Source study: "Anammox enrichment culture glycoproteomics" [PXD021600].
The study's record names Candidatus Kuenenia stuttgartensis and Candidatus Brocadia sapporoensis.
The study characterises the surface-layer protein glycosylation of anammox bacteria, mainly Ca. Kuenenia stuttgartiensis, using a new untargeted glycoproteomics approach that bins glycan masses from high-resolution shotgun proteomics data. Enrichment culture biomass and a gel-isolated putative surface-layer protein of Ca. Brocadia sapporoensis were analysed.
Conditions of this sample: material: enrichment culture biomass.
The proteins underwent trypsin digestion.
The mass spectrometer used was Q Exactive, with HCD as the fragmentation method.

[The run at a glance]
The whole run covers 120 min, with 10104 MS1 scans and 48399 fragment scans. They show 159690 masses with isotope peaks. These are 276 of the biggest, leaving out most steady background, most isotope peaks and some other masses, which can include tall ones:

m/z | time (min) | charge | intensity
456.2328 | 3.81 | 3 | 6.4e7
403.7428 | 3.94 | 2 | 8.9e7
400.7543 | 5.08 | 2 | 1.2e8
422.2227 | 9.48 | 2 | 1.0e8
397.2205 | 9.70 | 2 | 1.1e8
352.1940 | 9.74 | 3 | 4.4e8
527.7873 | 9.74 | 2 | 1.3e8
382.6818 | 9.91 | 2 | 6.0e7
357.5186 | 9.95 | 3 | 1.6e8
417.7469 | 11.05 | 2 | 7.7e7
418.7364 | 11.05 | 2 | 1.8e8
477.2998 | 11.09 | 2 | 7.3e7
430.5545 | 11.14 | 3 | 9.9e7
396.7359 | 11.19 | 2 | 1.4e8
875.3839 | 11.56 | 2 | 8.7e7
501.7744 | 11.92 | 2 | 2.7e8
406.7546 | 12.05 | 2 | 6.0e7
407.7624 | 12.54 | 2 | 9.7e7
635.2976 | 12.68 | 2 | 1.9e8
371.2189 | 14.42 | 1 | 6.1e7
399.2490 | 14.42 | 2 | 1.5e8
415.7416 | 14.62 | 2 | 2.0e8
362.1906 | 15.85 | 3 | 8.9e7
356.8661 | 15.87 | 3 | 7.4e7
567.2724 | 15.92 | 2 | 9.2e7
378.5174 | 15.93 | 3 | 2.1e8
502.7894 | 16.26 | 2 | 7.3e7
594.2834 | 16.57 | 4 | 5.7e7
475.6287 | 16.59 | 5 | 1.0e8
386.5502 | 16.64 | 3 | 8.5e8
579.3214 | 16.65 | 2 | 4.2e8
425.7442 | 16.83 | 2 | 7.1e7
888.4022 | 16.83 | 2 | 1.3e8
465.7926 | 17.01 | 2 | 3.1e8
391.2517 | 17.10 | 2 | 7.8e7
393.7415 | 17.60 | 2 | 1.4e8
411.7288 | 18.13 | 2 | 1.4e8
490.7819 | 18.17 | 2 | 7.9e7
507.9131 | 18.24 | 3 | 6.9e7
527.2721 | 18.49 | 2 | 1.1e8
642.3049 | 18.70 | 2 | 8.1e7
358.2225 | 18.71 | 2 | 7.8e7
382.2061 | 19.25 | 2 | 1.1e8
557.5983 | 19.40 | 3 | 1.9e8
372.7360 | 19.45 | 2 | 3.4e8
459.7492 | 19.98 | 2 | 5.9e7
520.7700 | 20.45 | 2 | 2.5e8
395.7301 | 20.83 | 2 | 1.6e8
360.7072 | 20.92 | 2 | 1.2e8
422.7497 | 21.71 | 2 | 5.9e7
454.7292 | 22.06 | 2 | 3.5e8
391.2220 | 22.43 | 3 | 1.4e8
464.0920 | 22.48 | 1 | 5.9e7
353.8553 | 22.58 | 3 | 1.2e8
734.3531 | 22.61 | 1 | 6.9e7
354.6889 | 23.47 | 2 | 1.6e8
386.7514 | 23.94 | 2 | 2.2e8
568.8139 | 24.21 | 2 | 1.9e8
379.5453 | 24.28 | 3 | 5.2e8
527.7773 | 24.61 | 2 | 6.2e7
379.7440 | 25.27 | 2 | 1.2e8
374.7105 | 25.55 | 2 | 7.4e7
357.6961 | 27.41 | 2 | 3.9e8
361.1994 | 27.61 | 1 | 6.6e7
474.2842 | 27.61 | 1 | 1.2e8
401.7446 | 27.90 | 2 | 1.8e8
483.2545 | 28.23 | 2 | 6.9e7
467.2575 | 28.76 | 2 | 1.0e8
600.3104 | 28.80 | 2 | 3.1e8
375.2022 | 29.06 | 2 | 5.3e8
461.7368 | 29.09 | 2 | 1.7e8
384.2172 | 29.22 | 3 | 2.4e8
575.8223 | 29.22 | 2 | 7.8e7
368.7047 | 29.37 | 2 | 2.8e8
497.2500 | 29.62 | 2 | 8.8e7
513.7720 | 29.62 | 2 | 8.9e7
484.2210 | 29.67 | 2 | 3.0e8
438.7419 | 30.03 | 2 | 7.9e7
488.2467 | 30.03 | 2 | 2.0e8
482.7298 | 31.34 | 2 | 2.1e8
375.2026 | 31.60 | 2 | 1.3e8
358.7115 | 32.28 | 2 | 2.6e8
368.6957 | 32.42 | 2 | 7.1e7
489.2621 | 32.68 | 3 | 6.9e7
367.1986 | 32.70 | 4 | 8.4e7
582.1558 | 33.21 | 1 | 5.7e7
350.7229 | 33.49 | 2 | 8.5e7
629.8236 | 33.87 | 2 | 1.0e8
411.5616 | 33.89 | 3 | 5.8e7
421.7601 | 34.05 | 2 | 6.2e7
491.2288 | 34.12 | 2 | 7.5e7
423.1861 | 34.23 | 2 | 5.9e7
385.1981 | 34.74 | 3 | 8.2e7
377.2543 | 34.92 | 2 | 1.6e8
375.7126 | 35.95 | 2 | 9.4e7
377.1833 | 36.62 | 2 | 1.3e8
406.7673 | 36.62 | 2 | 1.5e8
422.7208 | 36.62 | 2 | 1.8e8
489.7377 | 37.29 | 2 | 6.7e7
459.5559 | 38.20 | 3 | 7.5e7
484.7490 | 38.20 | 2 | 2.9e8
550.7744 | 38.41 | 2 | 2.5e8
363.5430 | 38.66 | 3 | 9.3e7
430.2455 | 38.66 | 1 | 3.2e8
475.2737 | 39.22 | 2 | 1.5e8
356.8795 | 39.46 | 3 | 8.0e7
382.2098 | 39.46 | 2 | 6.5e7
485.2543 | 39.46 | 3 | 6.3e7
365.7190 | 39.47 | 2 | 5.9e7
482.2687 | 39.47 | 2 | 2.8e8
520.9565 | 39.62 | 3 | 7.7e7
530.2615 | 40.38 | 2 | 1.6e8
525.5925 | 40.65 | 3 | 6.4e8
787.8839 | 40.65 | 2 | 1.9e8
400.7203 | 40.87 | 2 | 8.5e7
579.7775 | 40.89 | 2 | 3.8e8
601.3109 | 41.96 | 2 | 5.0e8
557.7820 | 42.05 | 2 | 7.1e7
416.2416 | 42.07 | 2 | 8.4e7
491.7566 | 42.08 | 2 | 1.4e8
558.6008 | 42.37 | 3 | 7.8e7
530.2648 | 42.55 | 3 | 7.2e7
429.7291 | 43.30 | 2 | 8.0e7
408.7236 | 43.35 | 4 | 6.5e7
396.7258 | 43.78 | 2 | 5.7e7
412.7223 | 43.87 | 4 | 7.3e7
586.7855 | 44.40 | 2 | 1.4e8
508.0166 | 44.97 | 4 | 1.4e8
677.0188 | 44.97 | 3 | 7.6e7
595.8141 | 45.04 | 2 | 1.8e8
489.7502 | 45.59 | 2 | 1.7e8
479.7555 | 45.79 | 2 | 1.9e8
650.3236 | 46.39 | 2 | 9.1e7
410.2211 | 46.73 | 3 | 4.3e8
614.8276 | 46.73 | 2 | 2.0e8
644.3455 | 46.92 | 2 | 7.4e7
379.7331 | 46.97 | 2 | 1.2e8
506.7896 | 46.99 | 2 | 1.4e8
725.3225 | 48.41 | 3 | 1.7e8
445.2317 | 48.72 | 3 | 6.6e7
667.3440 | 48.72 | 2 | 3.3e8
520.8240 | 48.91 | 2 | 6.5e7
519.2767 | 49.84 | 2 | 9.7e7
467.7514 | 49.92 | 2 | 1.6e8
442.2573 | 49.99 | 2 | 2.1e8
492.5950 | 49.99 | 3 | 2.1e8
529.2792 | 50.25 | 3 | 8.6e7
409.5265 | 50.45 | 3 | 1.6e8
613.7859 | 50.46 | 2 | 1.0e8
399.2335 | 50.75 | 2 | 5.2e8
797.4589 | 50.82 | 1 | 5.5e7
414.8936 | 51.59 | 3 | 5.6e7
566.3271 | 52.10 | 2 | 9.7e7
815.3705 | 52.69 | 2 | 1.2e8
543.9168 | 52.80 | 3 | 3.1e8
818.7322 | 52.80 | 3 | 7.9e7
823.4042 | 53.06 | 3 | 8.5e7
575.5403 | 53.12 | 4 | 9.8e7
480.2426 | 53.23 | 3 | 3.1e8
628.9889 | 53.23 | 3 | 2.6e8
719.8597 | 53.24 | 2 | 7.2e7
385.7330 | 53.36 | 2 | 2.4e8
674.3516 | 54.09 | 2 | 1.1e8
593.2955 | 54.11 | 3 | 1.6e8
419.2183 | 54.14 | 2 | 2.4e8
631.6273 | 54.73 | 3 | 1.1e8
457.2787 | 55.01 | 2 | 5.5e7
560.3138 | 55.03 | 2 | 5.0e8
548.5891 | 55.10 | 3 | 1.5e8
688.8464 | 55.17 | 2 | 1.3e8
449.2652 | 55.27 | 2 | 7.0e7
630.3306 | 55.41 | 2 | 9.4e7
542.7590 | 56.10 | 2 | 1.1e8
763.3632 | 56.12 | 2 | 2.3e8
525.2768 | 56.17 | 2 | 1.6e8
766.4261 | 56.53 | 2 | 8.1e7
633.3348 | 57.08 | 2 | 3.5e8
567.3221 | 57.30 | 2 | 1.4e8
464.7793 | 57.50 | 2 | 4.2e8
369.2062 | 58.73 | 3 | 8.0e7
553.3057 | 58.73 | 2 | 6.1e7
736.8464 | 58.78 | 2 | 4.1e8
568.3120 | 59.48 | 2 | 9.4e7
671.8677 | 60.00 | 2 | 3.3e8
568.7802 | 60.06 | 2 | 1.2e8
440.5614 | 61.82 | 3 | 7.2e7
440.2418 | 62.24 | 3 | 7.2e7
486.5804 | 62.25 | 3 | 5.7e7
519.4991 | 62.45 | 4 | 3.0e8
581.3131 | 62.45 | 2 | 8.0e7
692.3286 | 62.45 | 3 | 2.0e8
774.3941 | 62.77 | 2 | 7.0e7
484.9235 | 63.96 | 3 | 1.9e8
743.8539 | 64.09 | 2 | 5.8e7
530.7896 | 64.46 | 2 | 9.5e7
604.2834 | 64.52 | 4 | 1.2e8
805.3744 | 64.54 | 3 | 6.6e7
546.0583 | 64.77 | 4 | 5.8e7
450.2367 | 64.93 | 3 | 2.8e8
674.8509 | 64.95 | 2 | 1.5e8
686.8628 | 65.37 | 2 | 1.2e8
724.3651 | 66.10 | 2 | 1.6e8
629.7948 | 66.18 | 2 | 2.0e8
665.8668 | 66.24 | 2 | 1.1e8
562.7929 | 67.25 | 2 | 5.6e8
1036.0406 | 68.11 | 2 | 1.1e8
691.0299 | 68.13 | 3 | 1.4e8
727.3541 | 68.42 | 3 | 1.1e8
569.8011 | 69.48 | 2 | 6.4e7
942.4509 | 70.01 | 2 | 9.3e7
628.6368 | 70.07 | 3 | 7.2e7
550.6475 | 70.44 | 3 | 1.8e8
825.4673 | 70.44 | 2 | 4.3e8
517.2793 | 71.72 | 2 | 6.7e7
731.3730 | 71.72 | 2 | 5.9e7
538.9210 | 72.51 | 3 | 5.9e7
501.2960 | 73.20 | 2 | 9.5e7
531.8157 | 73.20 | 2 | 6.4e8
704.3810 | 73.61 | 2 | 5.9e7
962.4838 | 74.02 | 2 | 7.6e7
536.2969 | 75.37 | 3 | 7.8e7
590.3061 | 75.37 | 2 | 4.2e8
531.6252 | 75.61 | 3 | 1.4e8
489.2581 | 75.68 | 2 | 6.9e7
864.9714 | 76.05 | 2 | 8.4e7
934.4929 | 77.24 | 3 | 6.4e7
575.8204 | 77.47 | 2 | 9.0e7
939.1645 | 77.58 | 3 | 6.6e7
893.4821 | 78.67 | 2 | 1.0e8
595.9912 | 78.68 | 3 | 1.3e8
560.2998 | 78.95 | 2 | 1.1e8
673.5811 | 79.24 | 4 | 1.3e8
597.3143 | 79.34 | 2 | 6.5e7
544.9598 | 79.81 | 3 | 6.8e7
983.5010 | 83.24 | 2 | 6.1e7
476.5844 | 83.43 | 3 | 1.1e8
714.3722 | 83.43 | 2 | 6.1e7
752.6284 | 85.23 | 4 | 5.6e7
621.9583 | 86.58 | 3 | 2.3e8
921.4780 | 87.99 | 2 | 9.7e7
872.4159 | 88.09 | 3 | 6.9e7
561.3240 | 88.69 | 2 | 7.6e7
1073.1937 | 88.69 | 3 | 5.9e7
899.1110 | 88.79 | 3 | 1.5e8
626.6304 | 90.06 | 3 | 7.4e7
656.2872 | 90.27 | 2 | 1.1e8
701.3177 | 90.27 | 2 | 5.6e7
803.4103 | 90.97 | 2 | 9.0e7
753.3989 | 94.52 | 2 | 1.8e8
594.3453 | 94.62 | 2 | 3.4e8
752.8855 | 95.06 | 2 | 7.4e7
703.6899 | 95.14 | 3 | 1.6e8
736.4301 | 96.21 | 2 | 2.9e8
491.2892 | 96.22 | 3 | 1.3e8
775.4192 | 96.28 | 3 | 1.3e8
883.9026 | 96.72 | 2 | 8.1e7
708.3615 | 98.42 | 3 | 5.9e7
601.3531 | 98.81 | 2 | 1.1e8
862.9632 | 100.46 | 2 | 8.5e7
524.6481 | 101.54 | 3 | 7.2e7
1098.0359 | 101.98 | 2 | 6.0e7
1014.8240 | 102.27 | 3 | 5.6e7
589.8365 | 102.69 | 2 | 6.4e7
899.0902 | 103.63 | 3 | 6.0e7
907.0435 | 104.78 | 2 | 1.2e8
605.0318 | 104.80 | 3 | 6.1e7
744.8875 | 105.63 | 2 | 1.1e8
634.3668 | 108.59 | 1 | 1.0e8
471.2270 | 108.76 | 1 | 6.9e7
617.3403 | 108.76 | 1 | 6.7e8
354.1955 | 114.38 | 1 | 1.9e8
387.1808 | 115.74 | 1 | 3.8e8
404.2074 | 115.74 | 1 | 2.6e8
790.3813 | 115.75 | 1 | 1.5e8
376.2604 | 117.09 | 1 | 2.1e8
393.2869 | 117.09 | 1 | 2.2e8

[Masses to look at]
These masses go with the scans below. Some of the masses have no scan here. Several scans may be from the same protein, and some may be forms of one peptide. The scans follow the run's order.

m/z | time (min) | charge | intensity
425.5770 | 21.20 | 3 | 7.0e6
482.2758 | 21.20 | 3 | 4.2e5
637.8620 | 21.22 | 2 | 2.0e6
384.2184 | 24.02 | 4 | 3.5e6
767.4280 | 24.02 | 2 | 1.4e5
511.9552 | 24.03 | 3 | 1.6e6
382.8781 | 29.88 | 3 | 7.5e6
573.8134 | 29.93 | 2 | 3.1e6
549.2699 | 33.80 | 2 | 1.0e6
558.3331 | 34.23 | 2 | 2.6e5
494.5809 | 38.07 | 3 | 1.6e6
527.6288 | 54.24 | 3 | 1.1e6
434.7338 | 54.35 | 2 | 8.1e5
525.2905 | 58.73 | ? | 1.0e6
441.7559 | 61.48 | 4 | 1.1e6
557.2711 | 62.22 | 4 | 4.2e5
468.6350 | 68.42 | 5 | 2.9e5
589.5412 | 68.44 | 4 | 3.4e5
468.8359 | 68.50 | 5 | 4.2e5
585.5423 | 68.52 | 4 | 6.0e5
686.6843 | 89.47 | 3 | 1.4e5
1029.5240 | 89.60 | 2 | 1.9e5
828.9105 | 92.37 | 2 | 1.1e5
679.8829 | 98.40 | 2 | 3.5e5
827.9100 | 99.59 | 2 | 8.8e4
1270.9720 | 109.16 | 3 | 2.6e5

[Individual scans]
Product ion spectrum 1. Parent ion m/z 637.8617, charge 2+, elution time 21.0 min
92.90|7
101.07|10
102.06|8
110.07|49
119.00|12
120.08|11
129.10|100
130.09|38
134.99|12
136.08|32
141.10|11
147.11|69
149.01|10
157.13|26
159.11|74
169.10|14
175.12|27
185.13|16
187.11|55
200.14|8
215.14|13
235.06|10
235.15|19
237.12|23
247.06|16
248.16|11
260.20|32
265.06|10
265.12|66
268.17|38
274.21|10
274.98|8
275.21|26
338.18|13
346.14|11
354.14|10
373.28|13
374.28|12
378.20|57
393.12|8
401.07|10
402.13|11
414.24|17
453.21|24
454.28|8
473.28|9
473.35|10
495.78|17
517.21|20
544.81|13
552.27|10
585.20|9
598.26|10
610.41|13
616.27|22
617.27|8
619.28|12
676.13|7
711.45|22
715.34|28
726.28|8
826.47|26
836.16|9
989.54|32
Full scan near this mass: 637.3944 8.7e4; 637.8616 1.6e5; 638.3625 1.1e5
Interpreted peaks:
147.11 → y1 +K
275.21 → y2 +K
374.28 → y3 +V
473.35 → y4 +V
610.41 → y5 +H
711.45 → y6 +T
826.47 → y7 +D
989.54 → y8 +Y
544.81 → y9++ +V
187.11 → b2 +VS
129.10 → y1-H2O
130.09 → y1-NH3
169.10 → b2-H2O
268.17 → b3-H2O
159.11 → a2
338.18 → internal THV
354.14 → internal DTH
453.21 → internal DTHV
517.21 → internal YDTH
110.07 → immonium H
136.08 → immonium Y
Proposed sequence: VSVYDTHVVKK
P(correct): 0.99
Source protein: DUF2024 domain-containing protein (KsCSTR_01400, Q1PV11, Kuenenia stuttgartiensis)

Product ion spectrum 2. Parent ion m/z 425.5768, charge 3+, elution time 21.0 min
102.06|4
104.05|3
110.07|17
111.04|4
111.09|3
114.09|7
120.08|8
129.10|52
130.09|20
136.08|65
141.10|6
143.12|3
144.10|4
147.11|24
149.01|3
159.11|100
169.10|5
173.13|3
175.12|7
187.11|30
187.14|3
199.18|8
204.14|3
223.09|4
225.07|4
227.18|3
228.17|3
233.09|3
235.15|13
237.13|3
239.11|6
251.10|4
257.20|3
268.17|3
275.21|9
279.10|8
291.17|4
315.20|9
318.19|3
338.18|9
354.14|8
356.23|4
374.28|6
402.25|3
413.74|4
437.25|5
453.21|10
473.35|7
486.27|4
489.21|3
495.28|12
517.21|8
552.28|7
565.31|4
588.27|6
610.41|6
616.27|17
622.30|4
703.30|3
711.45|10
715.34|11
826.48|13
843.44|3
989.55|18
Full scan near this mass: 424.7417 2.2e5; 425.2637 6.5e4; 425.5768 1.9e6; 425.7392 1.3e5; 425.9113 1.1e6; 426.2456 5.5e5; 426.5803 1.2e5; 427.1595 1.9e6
The same neutral mass as scan 1, at another charge and at about the same time. The peaks in common include that scan's y1, y2, y3, y4, y5, y6, y7 and y8.
Interpreted peaks:
147.11 → y1 +K
275.21 → y2 +K
374.28 → y3 +V
473.35 → y4 +V
610.41 → y5 +H
711.45 → y6 +T
356.23 → y6++
826.48 → y7 +D
413.74 → y7++
989.55 → y8 +Y
495.28 → y8++
187.11 → b2 +VS
129.10 → y1-H2O
130.09 → y1-NH3
257.20 → y2-H2O
486.27 → y8-H2O++
169.10 → b2-H2O
268.17 → b3-H2O
159.11 → a2
228.17 → internal VK
237.13 → internal HV
239.11 → internal TH
251.10 → internal YD-CO
279.10 → internal YD
338.18 → internal THV
354.14 → internal DTH
437.25 → internal THVV
453.21 → internal DTHV
517.21 → internal YDTH
110.07 → immonium H
136.08 → immonium Y
Proposed sequence: VSVYDTHVVKK
P(correct): 0.99
Source protein: DUF2024 domain-containing protein (KsCSTR_01400, Q1PV11, Kuenenia stuttgartiensis)

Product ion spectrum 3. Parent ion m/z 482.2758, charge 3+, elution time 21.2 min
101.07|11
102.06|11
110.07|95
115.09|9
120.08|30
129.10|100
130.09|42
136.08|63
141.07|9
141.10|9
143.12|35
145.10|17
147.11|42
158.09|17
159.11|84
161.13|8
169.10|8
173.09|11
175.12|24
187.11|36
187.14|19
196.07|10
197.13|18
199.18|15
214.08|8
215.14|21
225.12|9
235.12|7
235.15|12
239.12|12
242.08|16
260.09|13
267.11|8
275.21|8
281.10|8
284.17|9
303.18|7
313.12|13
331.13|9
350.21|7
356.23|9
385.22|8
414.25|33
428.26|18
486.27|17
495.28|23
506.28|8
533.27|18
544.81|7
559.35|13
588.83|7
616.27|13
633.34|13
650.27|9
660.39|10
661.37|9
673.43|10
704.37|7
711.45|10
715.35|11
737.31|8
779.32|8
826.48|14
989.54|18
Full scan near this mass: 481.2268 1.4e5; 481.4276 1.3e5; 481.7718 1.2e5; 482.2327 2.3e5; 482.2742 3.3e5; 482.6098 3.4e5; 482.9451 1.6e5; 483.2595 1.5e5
Interpreted peaks:
147.11 → y1 +K
275.21 → y2 +K
711.45 → y6
356.23 → y6++
826.48 → y7 +D
989.54 → y8 +Y
495.28 → y8++
544.81 → y9++ +V
129.10 → y1-H2O
130.09 → y1-NH3
486.27 → y8-H2O++
143.12 → a1
110.07 → immonium H
136.08 → immonium Y
Proposed sequence: (ac)-KVSVYDTHVVKK
P(correct): 0.45
Next best: K(ac)VSVYDTHVVKK, 0.45
Source protein: DUF2024 domain-containing protein (KsCSTR_01400, Q1PV11, Kuenenia stuttgartiensis)

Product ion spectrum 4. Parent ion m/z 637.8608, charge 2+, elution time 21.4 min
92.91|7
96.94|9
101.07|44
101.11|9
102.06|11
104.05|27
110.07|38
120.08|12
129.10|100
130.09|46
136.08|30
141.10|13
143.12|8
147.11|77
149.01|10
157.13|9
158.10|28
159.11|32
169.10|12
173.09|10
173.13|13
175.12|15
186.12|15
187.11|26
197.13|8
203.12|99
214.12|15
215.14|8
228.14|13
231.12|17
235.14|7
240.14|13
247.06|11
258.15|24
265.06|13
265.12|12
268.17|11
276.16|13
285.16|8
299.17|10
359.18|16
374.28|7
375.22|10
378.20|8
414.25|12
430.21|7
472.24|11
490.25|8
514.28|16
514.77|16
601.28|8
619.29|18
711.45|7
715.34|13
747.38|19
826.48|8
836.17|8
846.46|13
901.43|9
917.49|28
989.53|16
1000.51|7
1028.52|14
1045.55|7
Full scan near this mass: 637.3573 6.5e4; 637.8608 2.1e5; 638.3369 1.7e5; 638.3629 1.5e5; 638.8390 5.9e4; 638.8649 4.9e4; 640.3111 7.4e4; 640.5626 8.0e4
Same neutral mass as scan 2, in a different charge state and at about the same time. Recurring here: that scan's b2, y1, y3, y6, y7 and y8.
Interpreted peaks:
147.11 → y1 +K
374.28 → y3 +VK
711.45 → y6 +THV
826.48 → y7 +D
989.53 → y8 +Y
187.11 → b2 +VS
901.43 → b8
1000.51 → b9 +V
129.10 → y1-H2O
130.09 → y1-NH3
169.10 → b2-H2O
268.17 → b3-H2O
159.11 → a2
101.11 → immonium K
110.07 → immonium H
136.08 → immonium Y
Proposed sequence: VSVYDTHVVKK
P(correct): 0.99
Source protein: DUF2024 domain-containing protein (KsCSTR_01400, Q1PV11, Kuenenia stuttgartiensis)
Further peaks fit a co-eluting peptide: MVQAVKEDVEK (2+), giving b2 231.12, y2 276.16, b3 359.18, y3 375.22, b4 430.21, y4 490.25, y5 619.29, y6 747.38, y7 846.46, y8 917.49, y9 1045.55

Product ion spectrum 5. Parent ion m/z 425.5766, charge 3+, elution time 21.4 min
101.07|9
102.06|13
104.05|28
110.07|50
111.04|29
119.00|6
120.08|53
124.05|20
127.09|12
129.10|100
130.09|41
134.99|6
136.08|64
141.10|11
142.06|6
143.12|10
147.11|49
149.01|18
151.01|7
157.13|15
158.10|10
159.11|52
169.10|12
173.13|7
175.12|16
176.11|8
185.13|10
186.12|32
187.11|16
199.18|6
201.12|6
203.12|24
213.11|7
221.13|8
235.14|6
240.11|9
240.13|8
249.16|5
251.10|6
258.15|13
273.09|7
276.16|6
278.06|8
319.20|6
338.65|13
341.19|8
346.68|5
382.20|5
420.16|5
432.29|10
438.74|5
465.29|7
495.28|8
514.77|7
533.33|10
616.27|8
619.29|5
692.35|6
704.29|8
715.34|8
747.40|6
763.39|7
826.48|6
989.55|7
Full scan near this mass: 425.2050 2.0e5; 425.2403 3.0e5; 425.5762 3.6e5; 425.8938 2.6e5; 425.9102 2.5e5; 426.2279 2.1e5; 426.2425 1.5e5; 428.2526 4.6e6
Same precursor as scan 2 and at about the same time. Shared peaks include scan 2's b2, y1, y7, y8 and y8++.
Interpreted peaks:
147.11 → y1 +K
826.48 → y7
989.55 → y8 +Y
495.28 → y8++
187.11 → b2 +VS
129.10 → y1-H2O
130.09 → y1-NH3
169.10 → b2-H2O
159.11 → a2
110.07 → immonium H
136.08 → immonium Y
Proposed sequence: VSVYDTHVVKK
P(correct): 0.90
Source protein: DUF2024 domain-containing protein (KsCSTR_01400, Q1PV11, Kuenenia stuttgartiensis)

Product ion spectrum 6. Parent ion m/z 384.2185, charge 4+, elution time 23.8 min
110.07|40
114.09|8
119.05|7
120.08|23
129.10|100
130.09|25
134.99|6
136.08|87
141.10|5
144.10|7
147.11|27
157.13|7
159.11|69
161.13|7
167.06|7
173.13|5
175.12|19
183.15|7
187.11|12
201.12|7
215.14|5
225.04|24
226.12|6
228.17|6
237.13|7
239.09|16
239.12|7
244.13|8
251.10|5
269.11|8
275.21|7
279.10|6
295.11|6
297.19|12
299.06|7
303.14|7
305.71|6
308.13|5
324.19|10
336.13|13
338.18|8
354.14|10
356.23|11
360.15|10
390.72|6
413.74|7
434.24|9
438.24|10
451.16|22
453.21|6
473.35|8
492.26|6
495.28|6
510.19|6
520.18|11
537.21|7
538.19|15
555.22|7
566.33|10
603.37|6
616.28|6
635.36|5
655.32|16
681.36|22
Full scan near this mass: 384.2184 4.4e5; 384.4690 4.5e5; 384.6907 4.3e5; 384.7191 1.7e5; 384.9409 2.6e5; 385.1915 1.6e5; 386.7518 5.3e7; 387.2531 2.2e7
Compared with scan 1, this peptide measures about 259.14 Da heavier. The peaks in common include that scan's y1, y2 and y4.
Interpreted peaks:
147.11 → y1 +K
275.21 → y2 +K
473.35 → y4 +VV
305.71 → y5++ +H
356.23 → y6++ +T
413.74 → y7++ +D
495.28 → y8++ +Y
129.10 → y1-H2O
130.09 → y1-NH3
336.13 → internal DTH-H2O
338.18 → internal THV
354.14 → internal DTH
453.21 → internal DTHV
110.07 → immonium H
136.08 → immonium Y
Proposed sequence: MKVSVYDTHVVKK
P(correct): 0.99
Source protein: DUF2024 domain-containing protein (KsCSTR_01400, Q1PV11, Kuenenia stuttgartiensis)

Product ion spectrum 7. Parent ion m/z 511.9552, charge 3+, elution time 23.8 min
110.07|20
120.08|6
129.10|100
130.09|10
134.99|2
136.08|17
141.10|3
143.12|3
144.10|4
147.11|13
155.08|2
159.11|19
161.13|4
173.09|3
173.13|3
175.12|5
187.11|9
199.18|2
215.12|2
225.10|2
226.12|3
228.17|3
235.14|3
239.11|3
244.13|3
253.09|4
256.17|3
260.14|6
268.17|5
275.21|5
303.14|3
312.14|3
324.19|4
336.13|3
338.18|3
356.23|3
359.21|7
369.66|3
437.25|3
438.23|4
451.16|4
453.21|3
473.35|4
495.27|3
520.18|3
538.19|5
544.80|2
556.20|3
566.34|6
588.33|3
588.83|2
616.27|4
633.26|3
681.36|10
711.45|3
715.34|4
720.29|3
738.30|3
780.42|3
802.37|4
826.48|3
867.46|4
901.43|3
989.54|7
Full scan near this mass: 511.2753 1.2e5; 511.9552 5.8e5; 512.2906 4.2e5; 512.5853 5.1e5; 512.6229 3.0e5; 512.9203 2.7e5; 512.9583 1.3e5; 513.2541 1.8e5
The same neutral mass as scan 6, in a different charge state and at about the same time. Recurring here: scan 6's y1, y2, y4, y6++ and y8++.
Interpreted peaks:
147.11 → y1 +K
275.21 → y2 +K
473.35 → y4 +VV
711.45 → y6 +TH
356.23 → y6++
826.48 → y7 +D
989.54 → y8 +Y
495.27 → y8++
544.80 → y9++ +V
260.14 → b2 +MK
359.21 → b3 +V
129.10 → y1-H2O
130.09 → y1-NH3
338.18 → internal THV
437.25 → internal THVV
453.21 → internal DTHV
110.07 → immonium H
136.08 → immonium Y
Proposed sequence: MKVSVYDTHVVKK
P(correct): 0.99
Source protein: DUF2024 domain-containing protein (KsCSTR_01400, Q1PV11, Kuenenia stuttgartiensis)

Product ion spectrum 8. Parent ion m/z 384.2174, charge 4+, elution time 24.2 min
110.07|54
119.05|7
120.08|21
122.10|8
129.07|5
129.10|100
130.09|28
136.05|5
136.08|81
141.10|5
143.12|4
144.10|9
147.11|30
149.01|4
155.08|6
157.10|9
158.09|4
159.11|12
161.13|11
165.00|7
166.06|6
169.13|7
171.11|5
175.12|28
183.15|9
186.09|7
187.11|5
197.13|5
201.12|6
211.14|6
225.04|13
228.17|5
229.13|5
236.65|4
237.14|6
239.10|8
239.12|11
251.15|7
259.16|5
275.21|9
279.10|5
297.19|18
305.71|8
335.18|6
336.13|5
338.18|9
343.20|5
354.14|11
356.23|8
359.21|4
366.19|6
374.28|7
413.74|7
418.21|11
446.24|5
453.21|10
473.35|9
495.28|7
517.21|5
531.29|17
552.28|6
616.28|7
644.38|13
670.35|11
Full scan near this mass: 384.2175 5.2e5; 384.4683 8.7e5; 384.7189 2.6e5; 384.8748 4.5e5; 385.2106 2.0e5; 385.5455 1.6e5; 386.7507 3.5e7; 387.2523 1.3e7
Same neutral mass as scan 7, at another charge and at about the same time. Recurring here: that scan's y1, y2, y4, y6++ and y8++.
Interpreted peaks:
147.11 → y1 +K
275.21 → y2 +K
374.28 → y3 +V
473.35 → y4 +V
305.71 → y5++ +H
356.23 → y6++ +T
413.74 → y7++ +D
495.28 → y8++ +Y
446.24 → b4
129.10 → y1-H2O
130.09 → y1-NH3
336.13 → internal DTH-H2O
338.18 → internal THV
354.14 → internal DTH
453.21 → internal DTHV
517.21 → internal YDTH
110.07 → immonium H
136.08 → immonium Y
Proposed sequence: MKVSVYDTHVVKK
P(correct): 0.99
Source protein: DUF2024 domain-containing protein (KsCSTR_01400, Q1PV11, Kuenenia stuttgartiensis)

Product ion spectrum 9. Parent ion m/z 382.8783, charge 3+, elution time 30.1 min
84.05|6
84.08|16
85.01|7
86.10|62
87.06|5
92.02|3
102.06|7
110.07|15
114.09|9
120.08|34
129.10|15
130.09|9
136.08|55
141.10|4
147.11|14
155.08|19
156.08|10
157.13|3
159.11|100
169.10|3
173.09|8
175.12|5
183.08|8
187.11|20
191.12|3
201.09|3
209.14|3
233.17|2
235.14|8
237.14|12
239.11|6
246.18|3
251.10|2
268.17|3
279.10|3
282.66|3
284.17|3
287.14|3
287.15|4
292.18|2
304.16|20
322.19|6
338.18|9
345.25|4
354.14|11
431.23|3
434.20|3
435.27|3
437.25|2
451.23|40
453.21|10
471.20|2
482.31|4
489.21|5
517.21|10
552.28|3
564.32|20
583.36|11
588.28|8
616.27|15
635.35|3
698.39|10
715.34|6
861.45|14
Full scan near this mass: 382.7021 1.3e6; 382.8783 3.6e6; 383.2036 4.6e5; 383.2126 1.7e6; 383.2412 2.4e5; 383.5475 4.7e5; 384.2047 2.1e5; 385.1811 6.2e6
Against scan 4, the neutral mass is about 128.09 Da lighter. The peaks in common include that scan's b2 and y1. Shifted by that mass: scan 4's y3 to 246.18 (y2 here), y6 to 583.36 (y5 here), y7 to 698.39 (y6 here), y8 to 861.45 (y7 here).
Interpreted peaks:
147.11 → y1 +K
246.18 → y2 +V
345.25 → y3 +V
482.31 → y4 +H
583.36 → y5 +T
292.18 → y5++
698.39 → y6 +D
861.45 → y7 +Y
431.23 → y7++
187.11 → b2 +VS
451.23 → b8++
129.10 → y1-H2O
130.09 → y1-NH3
169.10 → b2-H2O
268.17 → b3-H2O
159.11 → a2
209.14 → internal HV-CO
237.14 → internal HV
239.11 → internal TH
251.10 → internal YD-CO
279.10 → internal YD
338.18 → internal THV
354.14 → internal DTH
437.25 → internal THVV
453.21 → internal DTHV
517.21 → internal YDTH
84.08 → immonium K-NH3
110.07 → immonium H
136.08 → immonium Y
Proposed sequence: VSVYDTHVVK
P(correct): 0.99
Source protein: DUF2024 domain-containing protein (KsCSTR_01400, Q1PV11, Kuenenia stuttgartiensis)

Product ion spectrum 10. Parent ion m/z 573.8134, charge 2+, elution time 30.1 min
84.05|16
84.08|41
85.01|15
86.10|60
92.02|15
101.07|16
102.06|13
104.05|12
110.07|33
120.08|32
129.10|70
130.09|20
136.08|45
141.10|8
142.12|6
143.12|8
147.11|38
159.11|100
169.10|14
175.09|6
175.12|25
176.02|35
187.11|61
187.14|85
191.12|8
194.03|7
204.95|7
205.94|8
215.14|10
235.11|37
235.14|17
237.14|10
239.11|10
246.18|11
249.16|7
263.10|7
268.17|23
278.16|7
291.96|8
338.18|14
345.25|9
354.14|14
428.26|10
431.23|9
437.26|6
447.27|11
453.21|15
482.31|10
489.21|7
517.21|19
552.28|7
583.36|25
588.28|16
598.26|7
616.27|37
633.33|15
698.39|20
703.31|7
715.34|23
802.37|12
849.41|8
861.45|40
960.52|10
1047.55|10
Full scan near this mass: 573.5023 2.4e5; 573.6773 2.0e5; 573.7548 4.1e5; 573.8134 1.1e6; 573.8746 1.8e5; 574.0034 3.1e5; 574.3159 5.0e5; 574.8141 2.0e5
The same neutral mass as scan 9, at another charge and at about the same time. The peaks in common include scan 9's y1, y2, y3, y4, y5, y6, y7 and y7++.
Interpreted peaks:
147.11 → y1 +K
246.18 → y2 +V
345.25 → y3 +V
482.31 → y4 +H
583.36 → y5 +T
698.39 → y6 +D
861.45 → y7 +Y
431.23 → y7++
960.52 → y8 +V
1047.55 → y9 +S
187.11 → b2 +VS
802.37 → b7
129.10 → y1-H2O
130.09 → y1-NH3
169.10 → b2-H2O
268.17 → b3-H2O
159.11 → a2
338.18 → internal THV
354.14 → internal DTH
437.26 → internal THVV
453.21 → internal DTHV
517.21 → internal YDTH
84.08 → immonium K-NH3
110.07 → immonium H
136.08 → immonium Y
Proposed sequence: VSVYDTHVVK
P(correct): 0.99
Source protein: DUF2024 domain-containing protein (KsCSTR_01400, Q1PV11, Kuenenia stuttgartiensis)

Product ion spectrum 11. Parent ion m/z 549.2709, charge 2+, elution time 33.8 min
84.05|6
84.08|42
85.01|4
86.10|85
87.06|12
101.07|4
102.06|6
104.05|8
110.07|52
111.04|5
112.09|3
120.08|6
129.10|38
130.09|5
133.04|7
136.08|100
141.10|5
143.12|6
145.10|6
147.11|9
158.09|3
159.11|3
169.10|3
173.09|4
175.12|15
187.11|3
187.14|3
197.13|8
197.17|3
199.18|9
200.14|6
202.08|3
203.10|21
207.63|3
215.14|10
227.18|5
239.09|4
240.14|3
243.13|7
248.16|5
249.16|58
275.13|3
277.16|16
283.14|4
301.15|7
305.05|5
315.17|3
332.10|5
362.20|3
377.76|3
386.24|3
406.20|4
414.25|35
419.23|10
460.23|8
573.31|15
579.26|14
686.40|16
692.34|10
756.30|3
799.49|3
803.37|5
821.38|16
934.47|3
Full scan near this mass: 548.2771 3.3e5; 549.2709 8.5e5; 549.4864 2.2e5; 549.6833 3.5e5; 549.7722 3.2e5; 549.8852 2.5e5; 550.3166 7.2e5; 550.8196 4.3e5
Interpreted peaks:
147.11 → y1 +K
248.16 → y2 +T
362.20 → y3 +N
419.23 → y4 +G
579.26 → y5 +C(cam)
692.34 → y6 +I
821.38 → y7 +E
934.47 → y8 +L
277.16 → b2 +YL
406.20 → b3 +E
129.10 → y1-H2O
130.09 → y1-NH3
803.37 → y7-H2O
249.16 → a2
215.14 → internal LE-CO
243.13 → internal LE
332.10 → internal C(cam)GN
84.05 → immonium E-H2O
84.08 → immonium K-NH3
86.10 → immonium L/I
87.06 → immonium N
102.06 → immonium E
133.04 → immonium C(cam)
136.08 → immonium Y
Proposed sequence: YLEIC(cam)GNTK
P(correct): 0.99
Source protein: NADP-reducing hydrogenase subunit HndA (nuoE, Q1PW48, Kuenenia stuttgartiensis)

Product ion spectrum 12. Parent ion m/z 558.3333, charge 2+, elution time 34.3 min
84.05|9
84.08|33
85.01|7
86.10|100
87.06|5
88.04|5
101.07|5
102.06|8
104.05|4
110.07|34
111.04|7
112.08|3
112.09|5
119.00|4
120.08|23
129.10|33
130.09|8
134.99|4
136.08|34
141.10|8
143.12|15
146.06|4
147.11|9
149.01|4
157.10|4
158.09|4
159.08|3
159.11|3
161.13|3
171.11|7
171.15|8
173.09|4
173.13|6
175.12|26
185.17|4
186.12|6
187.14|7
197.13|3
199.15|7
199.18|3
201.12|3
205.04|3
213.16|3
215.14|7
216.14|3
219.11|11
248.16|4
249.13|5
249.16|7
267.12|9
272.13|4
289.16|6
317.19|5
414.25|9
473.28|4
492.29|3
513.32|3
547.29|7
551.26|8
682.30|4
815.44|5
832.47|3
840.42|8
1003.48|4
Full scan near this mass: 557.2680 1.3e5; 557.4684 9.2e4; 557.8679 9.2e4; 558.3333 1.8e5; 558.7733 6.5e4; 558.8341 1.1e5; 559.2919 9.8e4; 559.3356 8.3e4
Interpreted peaks:
175.12 → y1 +R
832.47 → y7
473.28 → y8++ +I
171.11 → b2 +GL
158.09 → y1-NH3
815.44 → y7-NH3
143.12 → a2
84.05 → immonium E-H2O
86.10 → immonium L/I
102.06 → immonium E
112.09 → immonium R-NH3
Proposed sequence: GLITTGELRR
P(correct): 0.35
Source protein: Transaldolase (talB, A0A2C9CH83, Kuenenia stuttgartiensis), if the peptide is right

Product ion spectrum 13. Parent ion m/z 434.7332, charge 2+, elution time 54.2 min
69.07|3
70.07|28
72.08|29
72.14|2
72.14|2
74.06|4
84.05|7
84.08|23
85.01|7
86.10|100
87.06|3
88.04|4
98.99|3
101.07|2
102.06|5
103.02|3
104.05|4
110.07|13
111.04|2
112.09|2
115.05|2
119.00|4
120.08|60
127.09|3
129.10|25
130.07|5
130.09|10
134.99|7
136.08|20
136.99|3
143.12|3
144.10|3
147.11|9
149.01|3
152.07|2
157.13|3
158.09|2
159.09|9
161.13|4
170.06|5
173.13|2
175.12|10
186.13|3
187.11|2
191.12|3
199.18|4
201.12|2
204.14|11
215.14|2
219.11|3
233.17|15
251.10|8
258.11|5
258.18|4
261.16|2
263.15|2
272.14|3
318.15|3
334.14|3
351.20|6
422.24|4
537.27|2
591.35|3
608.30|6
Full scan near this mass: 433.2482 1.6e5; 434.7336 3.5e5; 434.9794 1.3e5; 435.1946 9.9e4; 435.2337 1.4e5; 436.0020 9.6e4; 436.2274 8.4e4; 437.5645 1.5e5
Interpreted peaks:
147.11 → y1 +K
204.14 → y2 +G
351.20 → y3 +F
422.24 → y4 +A
537.27 → y5 +D
608.30 → y6 +A
261.16 → b2 +LF
129.10 → y1-H2O
130.09 → y1-NH3
186.13 → y2-H2O
187.11 → y2-NH3
233.17 → a2
191.12 → internal FA-CO
219.11 → internal FA
258.11 → internal ADA
334.14 → internal FAD
84.08 → immonium K-NH3
86.10 → immonium L/I
88.04 → immonium D
120.08 → immonium F
Proposed sequence: LFADAFGK
P(correct): 0.99
Source protein: Transaldolase (talB, A0A2C9CH83, Kuenenia stuttgartiensis)

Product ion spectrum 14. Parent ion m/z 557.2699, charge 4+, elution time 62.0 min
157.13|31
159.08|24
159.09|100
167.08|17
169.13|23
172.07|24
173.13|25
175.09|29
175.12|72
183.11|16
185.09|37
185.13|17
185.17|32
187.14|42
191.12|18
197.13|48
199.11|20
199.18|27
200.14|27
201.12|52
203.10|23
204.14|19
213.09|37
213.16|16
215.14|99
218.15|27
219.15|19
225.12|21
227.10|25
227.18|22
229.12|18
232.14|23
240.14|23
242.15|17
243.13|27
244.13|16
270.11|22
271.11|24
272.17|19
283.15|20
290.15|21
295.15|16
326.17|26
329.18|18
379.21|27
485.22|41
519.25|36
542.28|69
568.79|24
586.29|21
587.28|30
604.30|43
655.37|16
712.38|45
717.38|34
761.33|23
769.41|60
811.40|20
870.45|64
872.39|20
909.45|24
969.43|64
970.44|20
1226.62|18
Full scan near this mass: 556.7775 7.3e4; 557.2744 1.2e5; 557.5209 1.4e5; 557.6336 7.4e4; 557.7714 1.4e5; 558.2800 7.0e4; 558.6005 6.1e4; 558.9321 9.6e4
Interpreted peaks:
872.39 → y7
969.43 → y8 +P
485.22 → y8++
172.07 → b2 +NG
Proposed sequence: NGLTM(ox)HFDIIVPDDQTHEK
P(correct): 0.45
Source protein: DUF2024 domain-containing protein (KsCSTR_01400, Q1PV11, Kuenenia stuttgartiensis), if the peptide is right

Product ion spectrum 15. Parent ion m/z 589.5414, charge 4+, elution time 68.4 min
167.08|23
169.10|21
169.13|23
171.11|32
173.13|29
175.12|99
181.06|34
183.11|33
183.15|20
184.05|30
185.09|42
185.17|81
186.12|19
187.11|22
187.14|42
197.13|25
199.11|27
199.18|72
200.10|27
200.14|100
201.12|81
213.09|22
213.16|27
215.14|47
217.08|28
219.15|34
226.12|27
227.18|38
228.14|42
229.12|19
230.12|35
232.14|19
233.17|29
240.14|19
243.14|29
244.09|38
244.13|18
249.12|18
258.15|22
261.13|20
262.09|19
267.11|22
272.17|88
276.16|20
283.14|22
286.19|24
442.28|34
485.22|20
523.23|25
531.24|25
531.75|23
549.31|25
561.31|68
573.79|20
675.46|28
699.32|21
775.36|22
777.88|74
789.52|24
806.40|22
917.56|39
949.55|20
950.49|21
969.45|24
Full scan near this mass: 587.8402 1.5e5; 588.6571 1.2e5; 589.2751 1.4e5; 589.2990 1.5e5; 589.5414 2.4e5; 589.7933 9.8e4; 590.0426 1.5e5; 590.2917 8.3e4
Interpreted peaks: -
Proposed sequence: not identified

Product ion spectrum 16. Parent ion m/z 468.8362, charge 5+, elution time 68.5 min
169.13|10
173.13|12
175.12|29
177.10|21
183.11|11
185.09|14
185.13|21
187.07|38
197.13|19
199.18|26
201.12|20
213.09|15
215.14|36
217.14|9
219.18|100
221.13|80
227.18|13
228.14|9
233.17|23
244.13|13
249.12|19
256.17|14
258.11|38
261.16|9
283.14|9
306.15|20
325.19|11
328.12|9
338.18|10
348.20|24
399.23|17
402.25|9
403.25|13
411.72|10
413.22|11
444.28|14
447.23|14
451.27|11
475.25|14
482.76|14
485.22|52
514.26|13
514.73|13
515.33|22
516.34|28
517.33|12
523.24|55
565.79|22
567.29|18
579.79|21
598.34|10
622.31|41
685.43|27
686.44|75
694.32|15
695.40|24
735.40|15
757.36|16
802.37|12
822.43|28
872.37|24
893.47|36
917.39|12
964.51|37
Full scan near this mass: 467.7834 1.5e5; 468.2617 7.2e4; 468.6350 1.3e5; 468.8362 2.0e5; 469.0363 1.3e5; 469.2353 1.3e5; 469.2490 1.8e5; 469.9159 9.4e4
Interpreted peaks:
413.22 → y3 +HEK
514.26 → y4 +T
757.36 → y6 +DQ
872.37 → y7 +D
485.22 → y8++ +P
244.13 → b2 +KN(deam)
523.24 → b9++
579.79 → b10++ +I
249.12 → y4-NH3++
283.14 → b3-H2O
514.73 → b9-NH3++
Proposed sequence: KN(deam)GLTMHFDIIVPDDQTHEK as its M+1 isotope
P(correct): 0.45
Source protein: DUF2024 domain-containing protein (KsCSTR_01400, Q1PV11, Kuenenia stuttgartiensis), if the peptide is right

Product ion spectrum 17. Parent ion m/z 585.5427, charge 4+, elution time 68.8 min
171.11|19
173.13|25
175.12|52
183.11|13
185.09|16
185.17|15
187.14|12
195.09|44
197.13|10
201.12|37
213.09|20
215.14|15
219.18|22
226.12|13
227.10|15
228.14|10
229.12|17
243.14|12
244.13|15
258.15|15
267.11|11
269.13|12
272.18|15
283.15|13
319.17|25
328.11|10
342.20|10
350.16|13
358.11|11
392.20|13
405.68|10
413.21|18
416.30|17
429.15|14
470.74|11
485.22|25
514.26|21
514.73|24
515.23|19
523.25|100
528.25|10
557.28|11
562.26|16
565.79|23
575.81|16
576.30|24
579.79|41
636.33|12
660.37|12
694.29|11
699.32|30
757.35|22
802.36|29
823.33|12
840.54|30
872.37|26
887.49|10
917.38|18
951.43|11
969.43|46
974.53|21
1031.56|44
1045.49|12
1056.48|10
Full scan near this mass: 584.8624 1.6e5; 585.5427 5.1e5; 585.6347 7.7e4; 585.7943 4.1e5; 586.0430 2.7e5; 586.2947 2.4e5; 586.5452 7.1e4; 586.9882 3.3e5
Interpreted peaks:
413.21 → y3 +HEK
514.26 → y4 +T
757.35 → y6 +DQ
872.37 → y7 +D
969.43 → y8 +P
485.22 → y8++
244.13 → b2 +KN(deam)
258.15 → b5++ +GLT
392.20 → b7++ +MH
1045.49 → b9 +FD
523.25 → b9++
579.79 → b10++ +I
636.33 → b11++ +I
951.43 → y8-H2O
226.12 → b2-H2O
227.10 → b2-NH3
283.15 → b3-H2O
514.73 → b9-NH3++
328.11 → internal PDD
342.20 → internal DII
Proposed sequence: KN(deam)GLTMHFDIIVPDDQTHEK
P(correct): 0.85
Source protein: DUF2024 domain-containing protein (KsCSTR_01400, Q1PV11, Kuenenia stuttgartiensis)

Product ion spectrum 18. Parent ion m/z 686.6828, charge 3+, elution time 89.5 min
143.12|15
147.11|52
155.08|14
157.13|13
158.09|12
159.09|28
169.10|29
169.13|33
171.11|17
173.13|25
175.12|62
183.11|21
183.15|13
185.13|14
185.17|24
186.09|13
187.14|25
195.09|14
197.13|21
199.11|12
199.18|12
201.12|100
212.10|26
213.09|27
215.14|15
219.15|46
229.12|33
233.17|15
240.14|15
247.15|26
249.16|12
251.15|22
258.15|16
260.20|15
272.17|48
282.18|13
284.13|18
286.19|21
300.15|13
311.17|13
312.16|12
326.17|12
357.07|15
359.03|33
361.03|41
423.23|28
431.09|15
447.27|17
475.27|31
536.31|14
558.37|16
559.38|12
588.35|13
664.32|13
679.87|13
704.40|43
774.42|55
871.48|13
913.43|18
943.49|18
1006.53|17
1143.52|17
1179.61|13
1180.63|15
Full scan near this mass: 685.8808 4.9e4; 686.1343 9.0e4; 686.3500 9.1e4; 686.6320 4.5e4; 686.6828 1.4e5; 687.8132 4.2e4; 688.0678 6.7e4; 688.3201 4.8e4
Interpreted peaks:
147.11 → y1 +K
423.23 → y3 +FE
536.31 → y4 +I
704.40 → y6 +PA
1006.53 → y9 +TSN
247.15 → b2 +FV
258.15 → y2-H2O
219.15 → a2
Proposed sequence: FVEEYGLGGVTSNPAIFEK as its M+1 isotope
P(correct): 0.85
Source protein: Transaldolase (talB, A0A2C9CH83, Kuenenia stuttgartiensis)

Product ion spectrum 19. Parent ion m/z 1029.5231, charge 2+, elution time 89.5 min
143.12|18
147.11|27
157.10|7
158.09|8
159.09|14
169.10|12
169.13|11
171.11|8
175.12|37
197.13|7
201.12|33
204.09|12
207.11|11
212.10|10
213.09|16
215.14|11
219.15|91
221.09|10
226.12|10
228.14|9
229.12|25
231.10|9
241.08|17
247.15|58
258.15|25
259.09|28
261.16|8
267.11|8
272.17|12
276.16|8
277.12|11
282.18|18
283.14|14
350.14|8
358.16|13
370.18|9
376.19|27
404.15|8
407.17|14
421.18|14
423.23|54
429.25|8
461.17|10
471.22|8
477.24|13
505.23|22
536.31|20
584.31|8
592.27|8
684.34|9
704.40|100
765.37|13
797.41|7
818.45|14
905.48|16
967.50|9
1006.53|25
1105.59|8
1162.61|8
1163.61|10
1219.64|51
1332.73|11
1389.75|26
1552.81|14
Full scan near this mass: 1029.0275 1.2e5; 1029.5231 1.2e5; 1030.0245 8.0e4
Interpreted peaks:
147.11 → y1 +K
276.16 → y2 +E
423.23 → y3 +F
536.31 → y4 +I
704.40 → y6 +PA
818.45 → y7 +N
905.48 → y8 +S
1006.53 → y9 +T
1105.59 → y10 +V
1162.61 → y11 +G
1219.64 → y12 +G
1332.73 → y13 +L
1389.75 → y14 +G
1552.81 → y15 +Y
247.15 → b2 +FV
376.19 → b3 +E
505.23 → b4 +E
258.15 → y2-H2O
219.15 → a2
477.24 → a4
143.12 → internal GL-CO
157.10 → internal GV
169.10 → internal PA
171.11 → internal GL
201.12 → internal VT
212.10 → internal NP
221.09 → internal YG
228.14 → internal GLG
229.12 → internal VE
231.10 → internal EE-CO
241.08 → internal EE-H2O
259.09 → internal EE
277.12 → internal FE
282.18 → internal PAI
283.14 → internal NPA
350.14 → internal EYG
358.16 → internal VEE
370.18 → internal SNPA
429.25 → internal PAIF
1163.61 → y11 13C
Proposed sequence: FVEEYGLGGVTSNPAIFEK as its M+1 isotope
P(correct): 0.99
Source protein: Transaldolase (talB, A0A2C9CH83, Kuenenia stuttgartiensis)

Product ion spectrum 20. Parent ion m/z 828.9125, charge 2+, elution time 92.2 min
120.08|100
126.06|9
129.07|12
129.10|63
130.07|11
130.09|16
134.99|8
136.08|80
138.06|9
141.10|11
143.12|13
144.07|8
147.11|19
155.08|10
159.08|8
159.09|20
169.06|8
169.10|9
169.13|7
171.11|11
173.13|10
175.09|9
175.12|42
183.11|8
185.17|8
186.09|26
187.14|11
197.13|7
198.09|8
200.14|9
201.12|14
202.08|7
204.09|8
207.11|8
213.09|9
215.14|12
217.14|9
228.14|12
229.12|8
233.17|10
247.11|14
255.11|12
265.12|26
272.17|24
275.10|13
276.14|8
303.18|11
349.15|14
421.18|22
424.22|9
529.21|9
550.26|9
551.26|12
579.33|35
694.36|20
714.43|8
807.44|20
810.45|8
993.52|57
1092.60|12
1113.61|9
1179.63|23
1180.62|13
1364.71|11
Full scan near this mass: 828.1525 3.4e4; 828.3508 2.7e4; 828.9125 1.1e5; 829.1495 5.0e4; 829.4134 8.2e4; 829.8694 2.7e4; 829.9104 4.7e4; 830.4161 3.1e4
Interpreted peaks:
175.12 → y1 +R
303.18 → y2 +Q
579.33 → y4 +YI
694.36 → y5 +D
807.44 → y6 +L
993.52 → y7 +W
1092.60 → y8 +V
1179.63 → y9 +S
1364.71 → y11 +GQ
275.10 → b2-H2O
265.12 → a2
349.15 → internal YGQ
136.08 → immonium Y
159.09 → immonium W
Proposed sequence: EYGQSVWLDYIQR
P(correct): 0.99
Source protein: Transaldolase (talB, A0A2C9CH83, Kuenenia stuttgartiensis)

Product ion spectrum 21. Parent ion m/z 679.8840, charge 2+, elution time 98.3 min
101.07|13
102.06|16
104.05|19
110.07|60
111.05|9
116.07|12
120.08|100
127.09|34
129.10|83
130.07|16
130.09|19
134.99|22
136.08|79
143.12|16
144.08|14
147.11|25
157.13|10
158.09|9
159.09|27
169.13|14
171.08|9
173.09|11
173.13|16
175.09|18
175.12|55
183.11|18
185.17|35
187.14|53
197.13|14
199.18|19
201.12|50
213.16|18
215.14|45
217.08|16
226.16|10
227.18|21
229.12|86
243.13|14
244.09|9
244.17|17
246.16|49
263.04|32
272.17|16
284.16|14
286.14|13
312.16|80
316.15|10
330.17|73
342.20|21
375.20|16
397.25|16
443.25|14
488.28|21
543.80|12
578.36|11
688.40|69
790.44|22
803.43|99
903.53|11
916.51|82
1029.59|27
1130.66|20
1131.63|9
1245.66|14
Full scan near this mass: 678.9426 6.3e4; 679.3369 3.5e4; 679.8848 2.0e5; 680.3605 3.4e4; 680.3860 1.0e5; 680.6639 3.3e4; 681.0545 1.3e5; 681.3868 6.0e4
Interpreted peaks:
175.12 → y1 +R
246.16 → y2 +A
375.20 → y3 +E
488.28 → y4 +I
688.40 → y6 +SI
803.43 → y7 +D
916.51 → y8 +L
1029.59 → y9 +L
229.12 → b2 +ID
330.17 → b3 +T
443.25 → b4 +L
158.09 → y1-NH3
312.16 → b3-H2O
201.12 → a2
187.14 → internal TL-CO
197.13 → internal TL-H2O
199.18 → internal LL-CO
215.14 → internal TL
217.08 → internal DT
227.18 → internal LL
243.13 → internal IE
316.15 → internal LDS
342.20 → internal LLD
102.06 → immonium E
Proposed sequence: IDTLLDSIIEAR
P(correct): 0.99
Source protein: Transaldolase (talB, A0A2C9CH83, Kuenenia stuttgartiensis)

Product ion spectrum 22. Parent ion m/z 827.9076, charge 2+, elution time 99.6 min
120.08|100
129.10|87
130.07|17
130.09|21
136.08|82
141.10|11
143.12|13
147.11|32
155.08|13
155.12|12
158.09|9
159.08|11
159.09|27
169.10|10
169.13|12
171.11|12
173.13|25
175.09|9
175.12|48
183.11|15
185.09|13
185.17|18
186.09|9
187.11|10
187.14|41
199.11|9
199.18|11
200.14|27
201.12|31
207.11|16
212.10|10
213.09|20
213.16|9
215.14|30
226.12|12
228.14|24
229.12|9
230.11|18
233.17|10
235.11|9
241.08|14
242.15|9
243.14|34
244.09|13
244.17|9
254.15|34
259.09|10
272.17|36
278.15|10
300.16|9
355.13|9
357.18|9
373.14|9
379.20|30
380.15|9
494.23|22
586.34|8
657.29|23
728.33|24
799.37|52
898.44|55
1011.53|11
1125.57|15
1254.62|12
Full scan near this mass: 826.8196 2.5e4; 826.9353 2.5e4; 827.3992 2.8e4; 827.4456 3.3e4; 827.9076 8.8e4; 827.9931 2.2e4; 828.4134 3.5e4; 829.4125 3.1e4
Interpreted peaks:
147.11 → y1 +K
278.15 → y2 +M
379.20 → y3 +T
494.23 → y4 +D
657.29 → y5 +Y
728.33 → y6 +A
799.37 → y7 +A
898.44 → y8 +V
1011.53 → y9 +I
1125.57 → y10 +N
1254.62 → y11 +E
159.08 → b2 +AS
129.10 → y1-H2O
130.09 → y1-NH3
254.15 → b3-H2O
244.17 → a3
242.15 → internal VAA
355.13 → internal EEN-H2O
357.18 → internal ENI
373.14 → internal EEN
380.15 → internal YDT
136.08 → immonium Y
Proposed sequence: ASLEENIVAAYDTMK
P(correct): 0.99
Source protein: Transaldolase (talB, A0A2C9CH83, Kuenenia stuttgartiensis)

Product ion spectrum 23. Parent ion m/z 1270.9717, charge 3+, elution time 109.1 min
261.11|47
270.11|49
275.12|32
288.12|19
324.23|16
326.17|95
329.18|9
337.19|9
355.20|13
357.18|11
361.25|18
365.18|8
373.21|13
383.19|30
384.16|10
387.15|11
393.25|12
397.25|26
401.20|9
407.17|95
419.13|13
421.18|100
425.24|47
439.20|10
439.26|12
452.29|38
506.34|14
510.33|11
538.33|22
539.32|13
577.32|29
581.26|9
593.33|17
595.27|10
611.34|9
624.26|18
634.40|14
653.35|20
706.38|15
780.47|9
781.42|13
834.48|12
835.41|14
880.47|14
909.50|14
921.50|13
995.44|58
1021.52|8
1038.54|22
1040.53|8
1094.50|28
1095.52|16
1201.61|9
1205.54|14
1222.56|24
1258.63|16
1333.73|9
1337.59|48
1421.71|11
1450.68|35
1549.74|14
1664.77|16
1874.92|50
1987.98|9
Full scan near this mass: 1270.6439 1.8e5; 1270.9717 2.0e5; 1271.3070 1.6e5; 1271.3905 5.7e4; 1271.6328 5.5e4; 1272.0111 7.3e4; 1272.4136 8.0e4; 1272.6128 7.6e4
Interpreted peaks:
361.25 → y3 +ITK
577.32 → y5 +SE
835.41 → y7 +EE
995.44 → y8 +C(cam)
1094.50 → y9 +V
1222.56 → y10 +Q
1337.59 → y11 +D
1450.68 → y12 +L
1549.74 → y13 +V
1664.77 → y14 +D
1874.92 → y16 +PL
1987.98 → y17 +L
288.12 → b3 +EAS
401.20 → b4 +I
611.34 → b6 +PI
1205.54 → y10-NH3
270.11 → b3-H2O
383.19 → b4-H2O
593.33 → b6-H2O
834.48 → b8-H2O
921.50 → b9-H2O
1421.71 → b13-NH3
373.21 → a4
324.23 → internal IPI
326.17 → internal PLD
329.18 → internal LQS
357.18 → internal LDQ
384.16 → internal YGY
387.15 → internal QEE
419.13 → internal C(cam)EE
425.24 → internal PLDV
439.26 → internal LPLD
452.29 → internal PILQ
538.33 → internal PLDVL
539.32 → internal PILQS
653.35 → internal PLDVLD
Proposed sequence: EASIPILQSIQEEYGYLPLDVLDQVC(cam)EESEITK as its M+2 isotope
P(correct): 0.85
Source protein: NADP-reducing hydrogenase subunit HndA (nuoE, Q1PW48, Kuenenia stuttgartiensis)

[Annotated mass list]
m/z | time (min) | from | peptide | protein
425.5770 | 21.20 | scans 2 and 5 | VSVYDTHVVKK | DUF2024 domain-containing protein (Q1PV11)
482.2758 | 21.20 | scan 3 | (ac)-KVSVYDTHVVKK (site uncertain) | DUF2024 domain-containing protein (Q1PV11)
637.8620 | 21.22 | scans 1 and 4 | VSVYDTHVVKK | DUF2024 domain-containing protein (Q1PV11)
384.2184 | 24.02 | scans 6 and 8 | MKVSVYDTHVVKK | DUF2024 domain-containing protein (Q1PV11)
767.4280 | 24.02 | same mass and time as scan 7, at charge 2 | MKVSVYDTHVVKK | DUF2024 domain-containing protein (Q1PV11)
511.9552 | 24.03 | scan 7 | MKVSVYDTHVVKK | DUF2024 domain-containing protein (Q1PV11)
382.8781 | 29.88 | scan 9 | VSVYDTHVVK | DUF2024 domain-containing protein (Q1PV11)
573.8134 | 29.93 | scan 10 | VSVYDTHVVK | DUF2024 domain-containing protein (Q1PV11)
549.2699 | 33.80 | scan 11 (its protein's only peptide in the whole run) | YLEIC(cam)GNTK | nuoE (rests on one peptide)
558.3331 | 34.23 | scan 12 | GLITTGELRR (only a guess) | talB, if the peptide is right
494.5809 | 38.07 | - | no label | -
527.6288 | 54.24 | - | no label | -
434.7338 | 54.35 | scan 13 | LFADAFGK | talB
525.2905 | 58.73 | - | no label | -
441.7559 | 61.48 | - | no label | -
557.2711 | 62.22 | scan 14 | NGLTM(ox)HFDIIVPDDQTHEK (only a guess) | DUF2024 domain-containing protein (Q1PV11), if the peptide is right
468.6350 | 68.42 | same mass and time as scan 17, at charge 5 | KN(deam)GLTMHFDIIVPDDQTHEK | DUF2024 domain-containing protein (Q1PV11)
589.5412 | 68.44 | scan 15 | no label | -
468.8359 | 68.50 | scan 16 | KN(deam)GLTMHFDIIVPDDQTHEK as its M+1 isotope (only a guess) | DUF2024 domain-containing protein (Q1PV11), if the peptide is right
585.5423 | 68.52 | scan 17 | KN(deam)GLTMHFDIIVPDDQTHEK | DUF2024 domain-containing protein (Q1PV11)
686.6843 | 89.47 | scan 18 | FVEEYGLGGVTSNPAIFEK as its M+1 isotope | talB
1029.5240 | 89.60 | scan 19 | FVEEYGLGGVTSNPAIFEK as its M+1 isotope | talB
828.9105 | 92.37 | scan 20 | EYGQSVWLDYIQR | talB
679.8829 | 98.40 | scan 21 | IDTLLDSIIEAR | talB
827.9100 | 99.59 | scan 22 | ASLEENIVAAYDTMK | talB
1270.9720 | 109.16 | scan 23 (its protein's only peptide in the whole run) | EASIPILQSIQEEYGYLPLDVLDQVC(cam)EESEITK as its M+2 isotope | nuoE (rests on one peptide)

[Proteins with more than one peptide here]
- Scans 1, 2, 3, 4, 5, 6, 7, 8, 9, 10 and 17: 5 peptides of DUF2024 domain-containing protein (KsCSTR_01400, Q1PV11, Kuenenia stuttgartiensis). These scans cover residues 1-32 of its 86 residues. Scans 14 and 16 may belong here too.
- Scans 11 and 23: 2 peptides of NADP-reducing hydrogenase subunit HndA (nuoE, Q1PW48, Kuenenia stuttgartiensis). These scans cover residues 9-50 of its 152 residues.
- Scans 13, 18, 19, 20, 21 and 22: 5 peptides of Transaldolase (talB, A0A2C9CH83, Kuenenia stuttgartiensis). These scans cover residues 9-21, 32-50, 207-218, 318-332 and 355-362 of its 375 residues. Scan 12 may belong here too.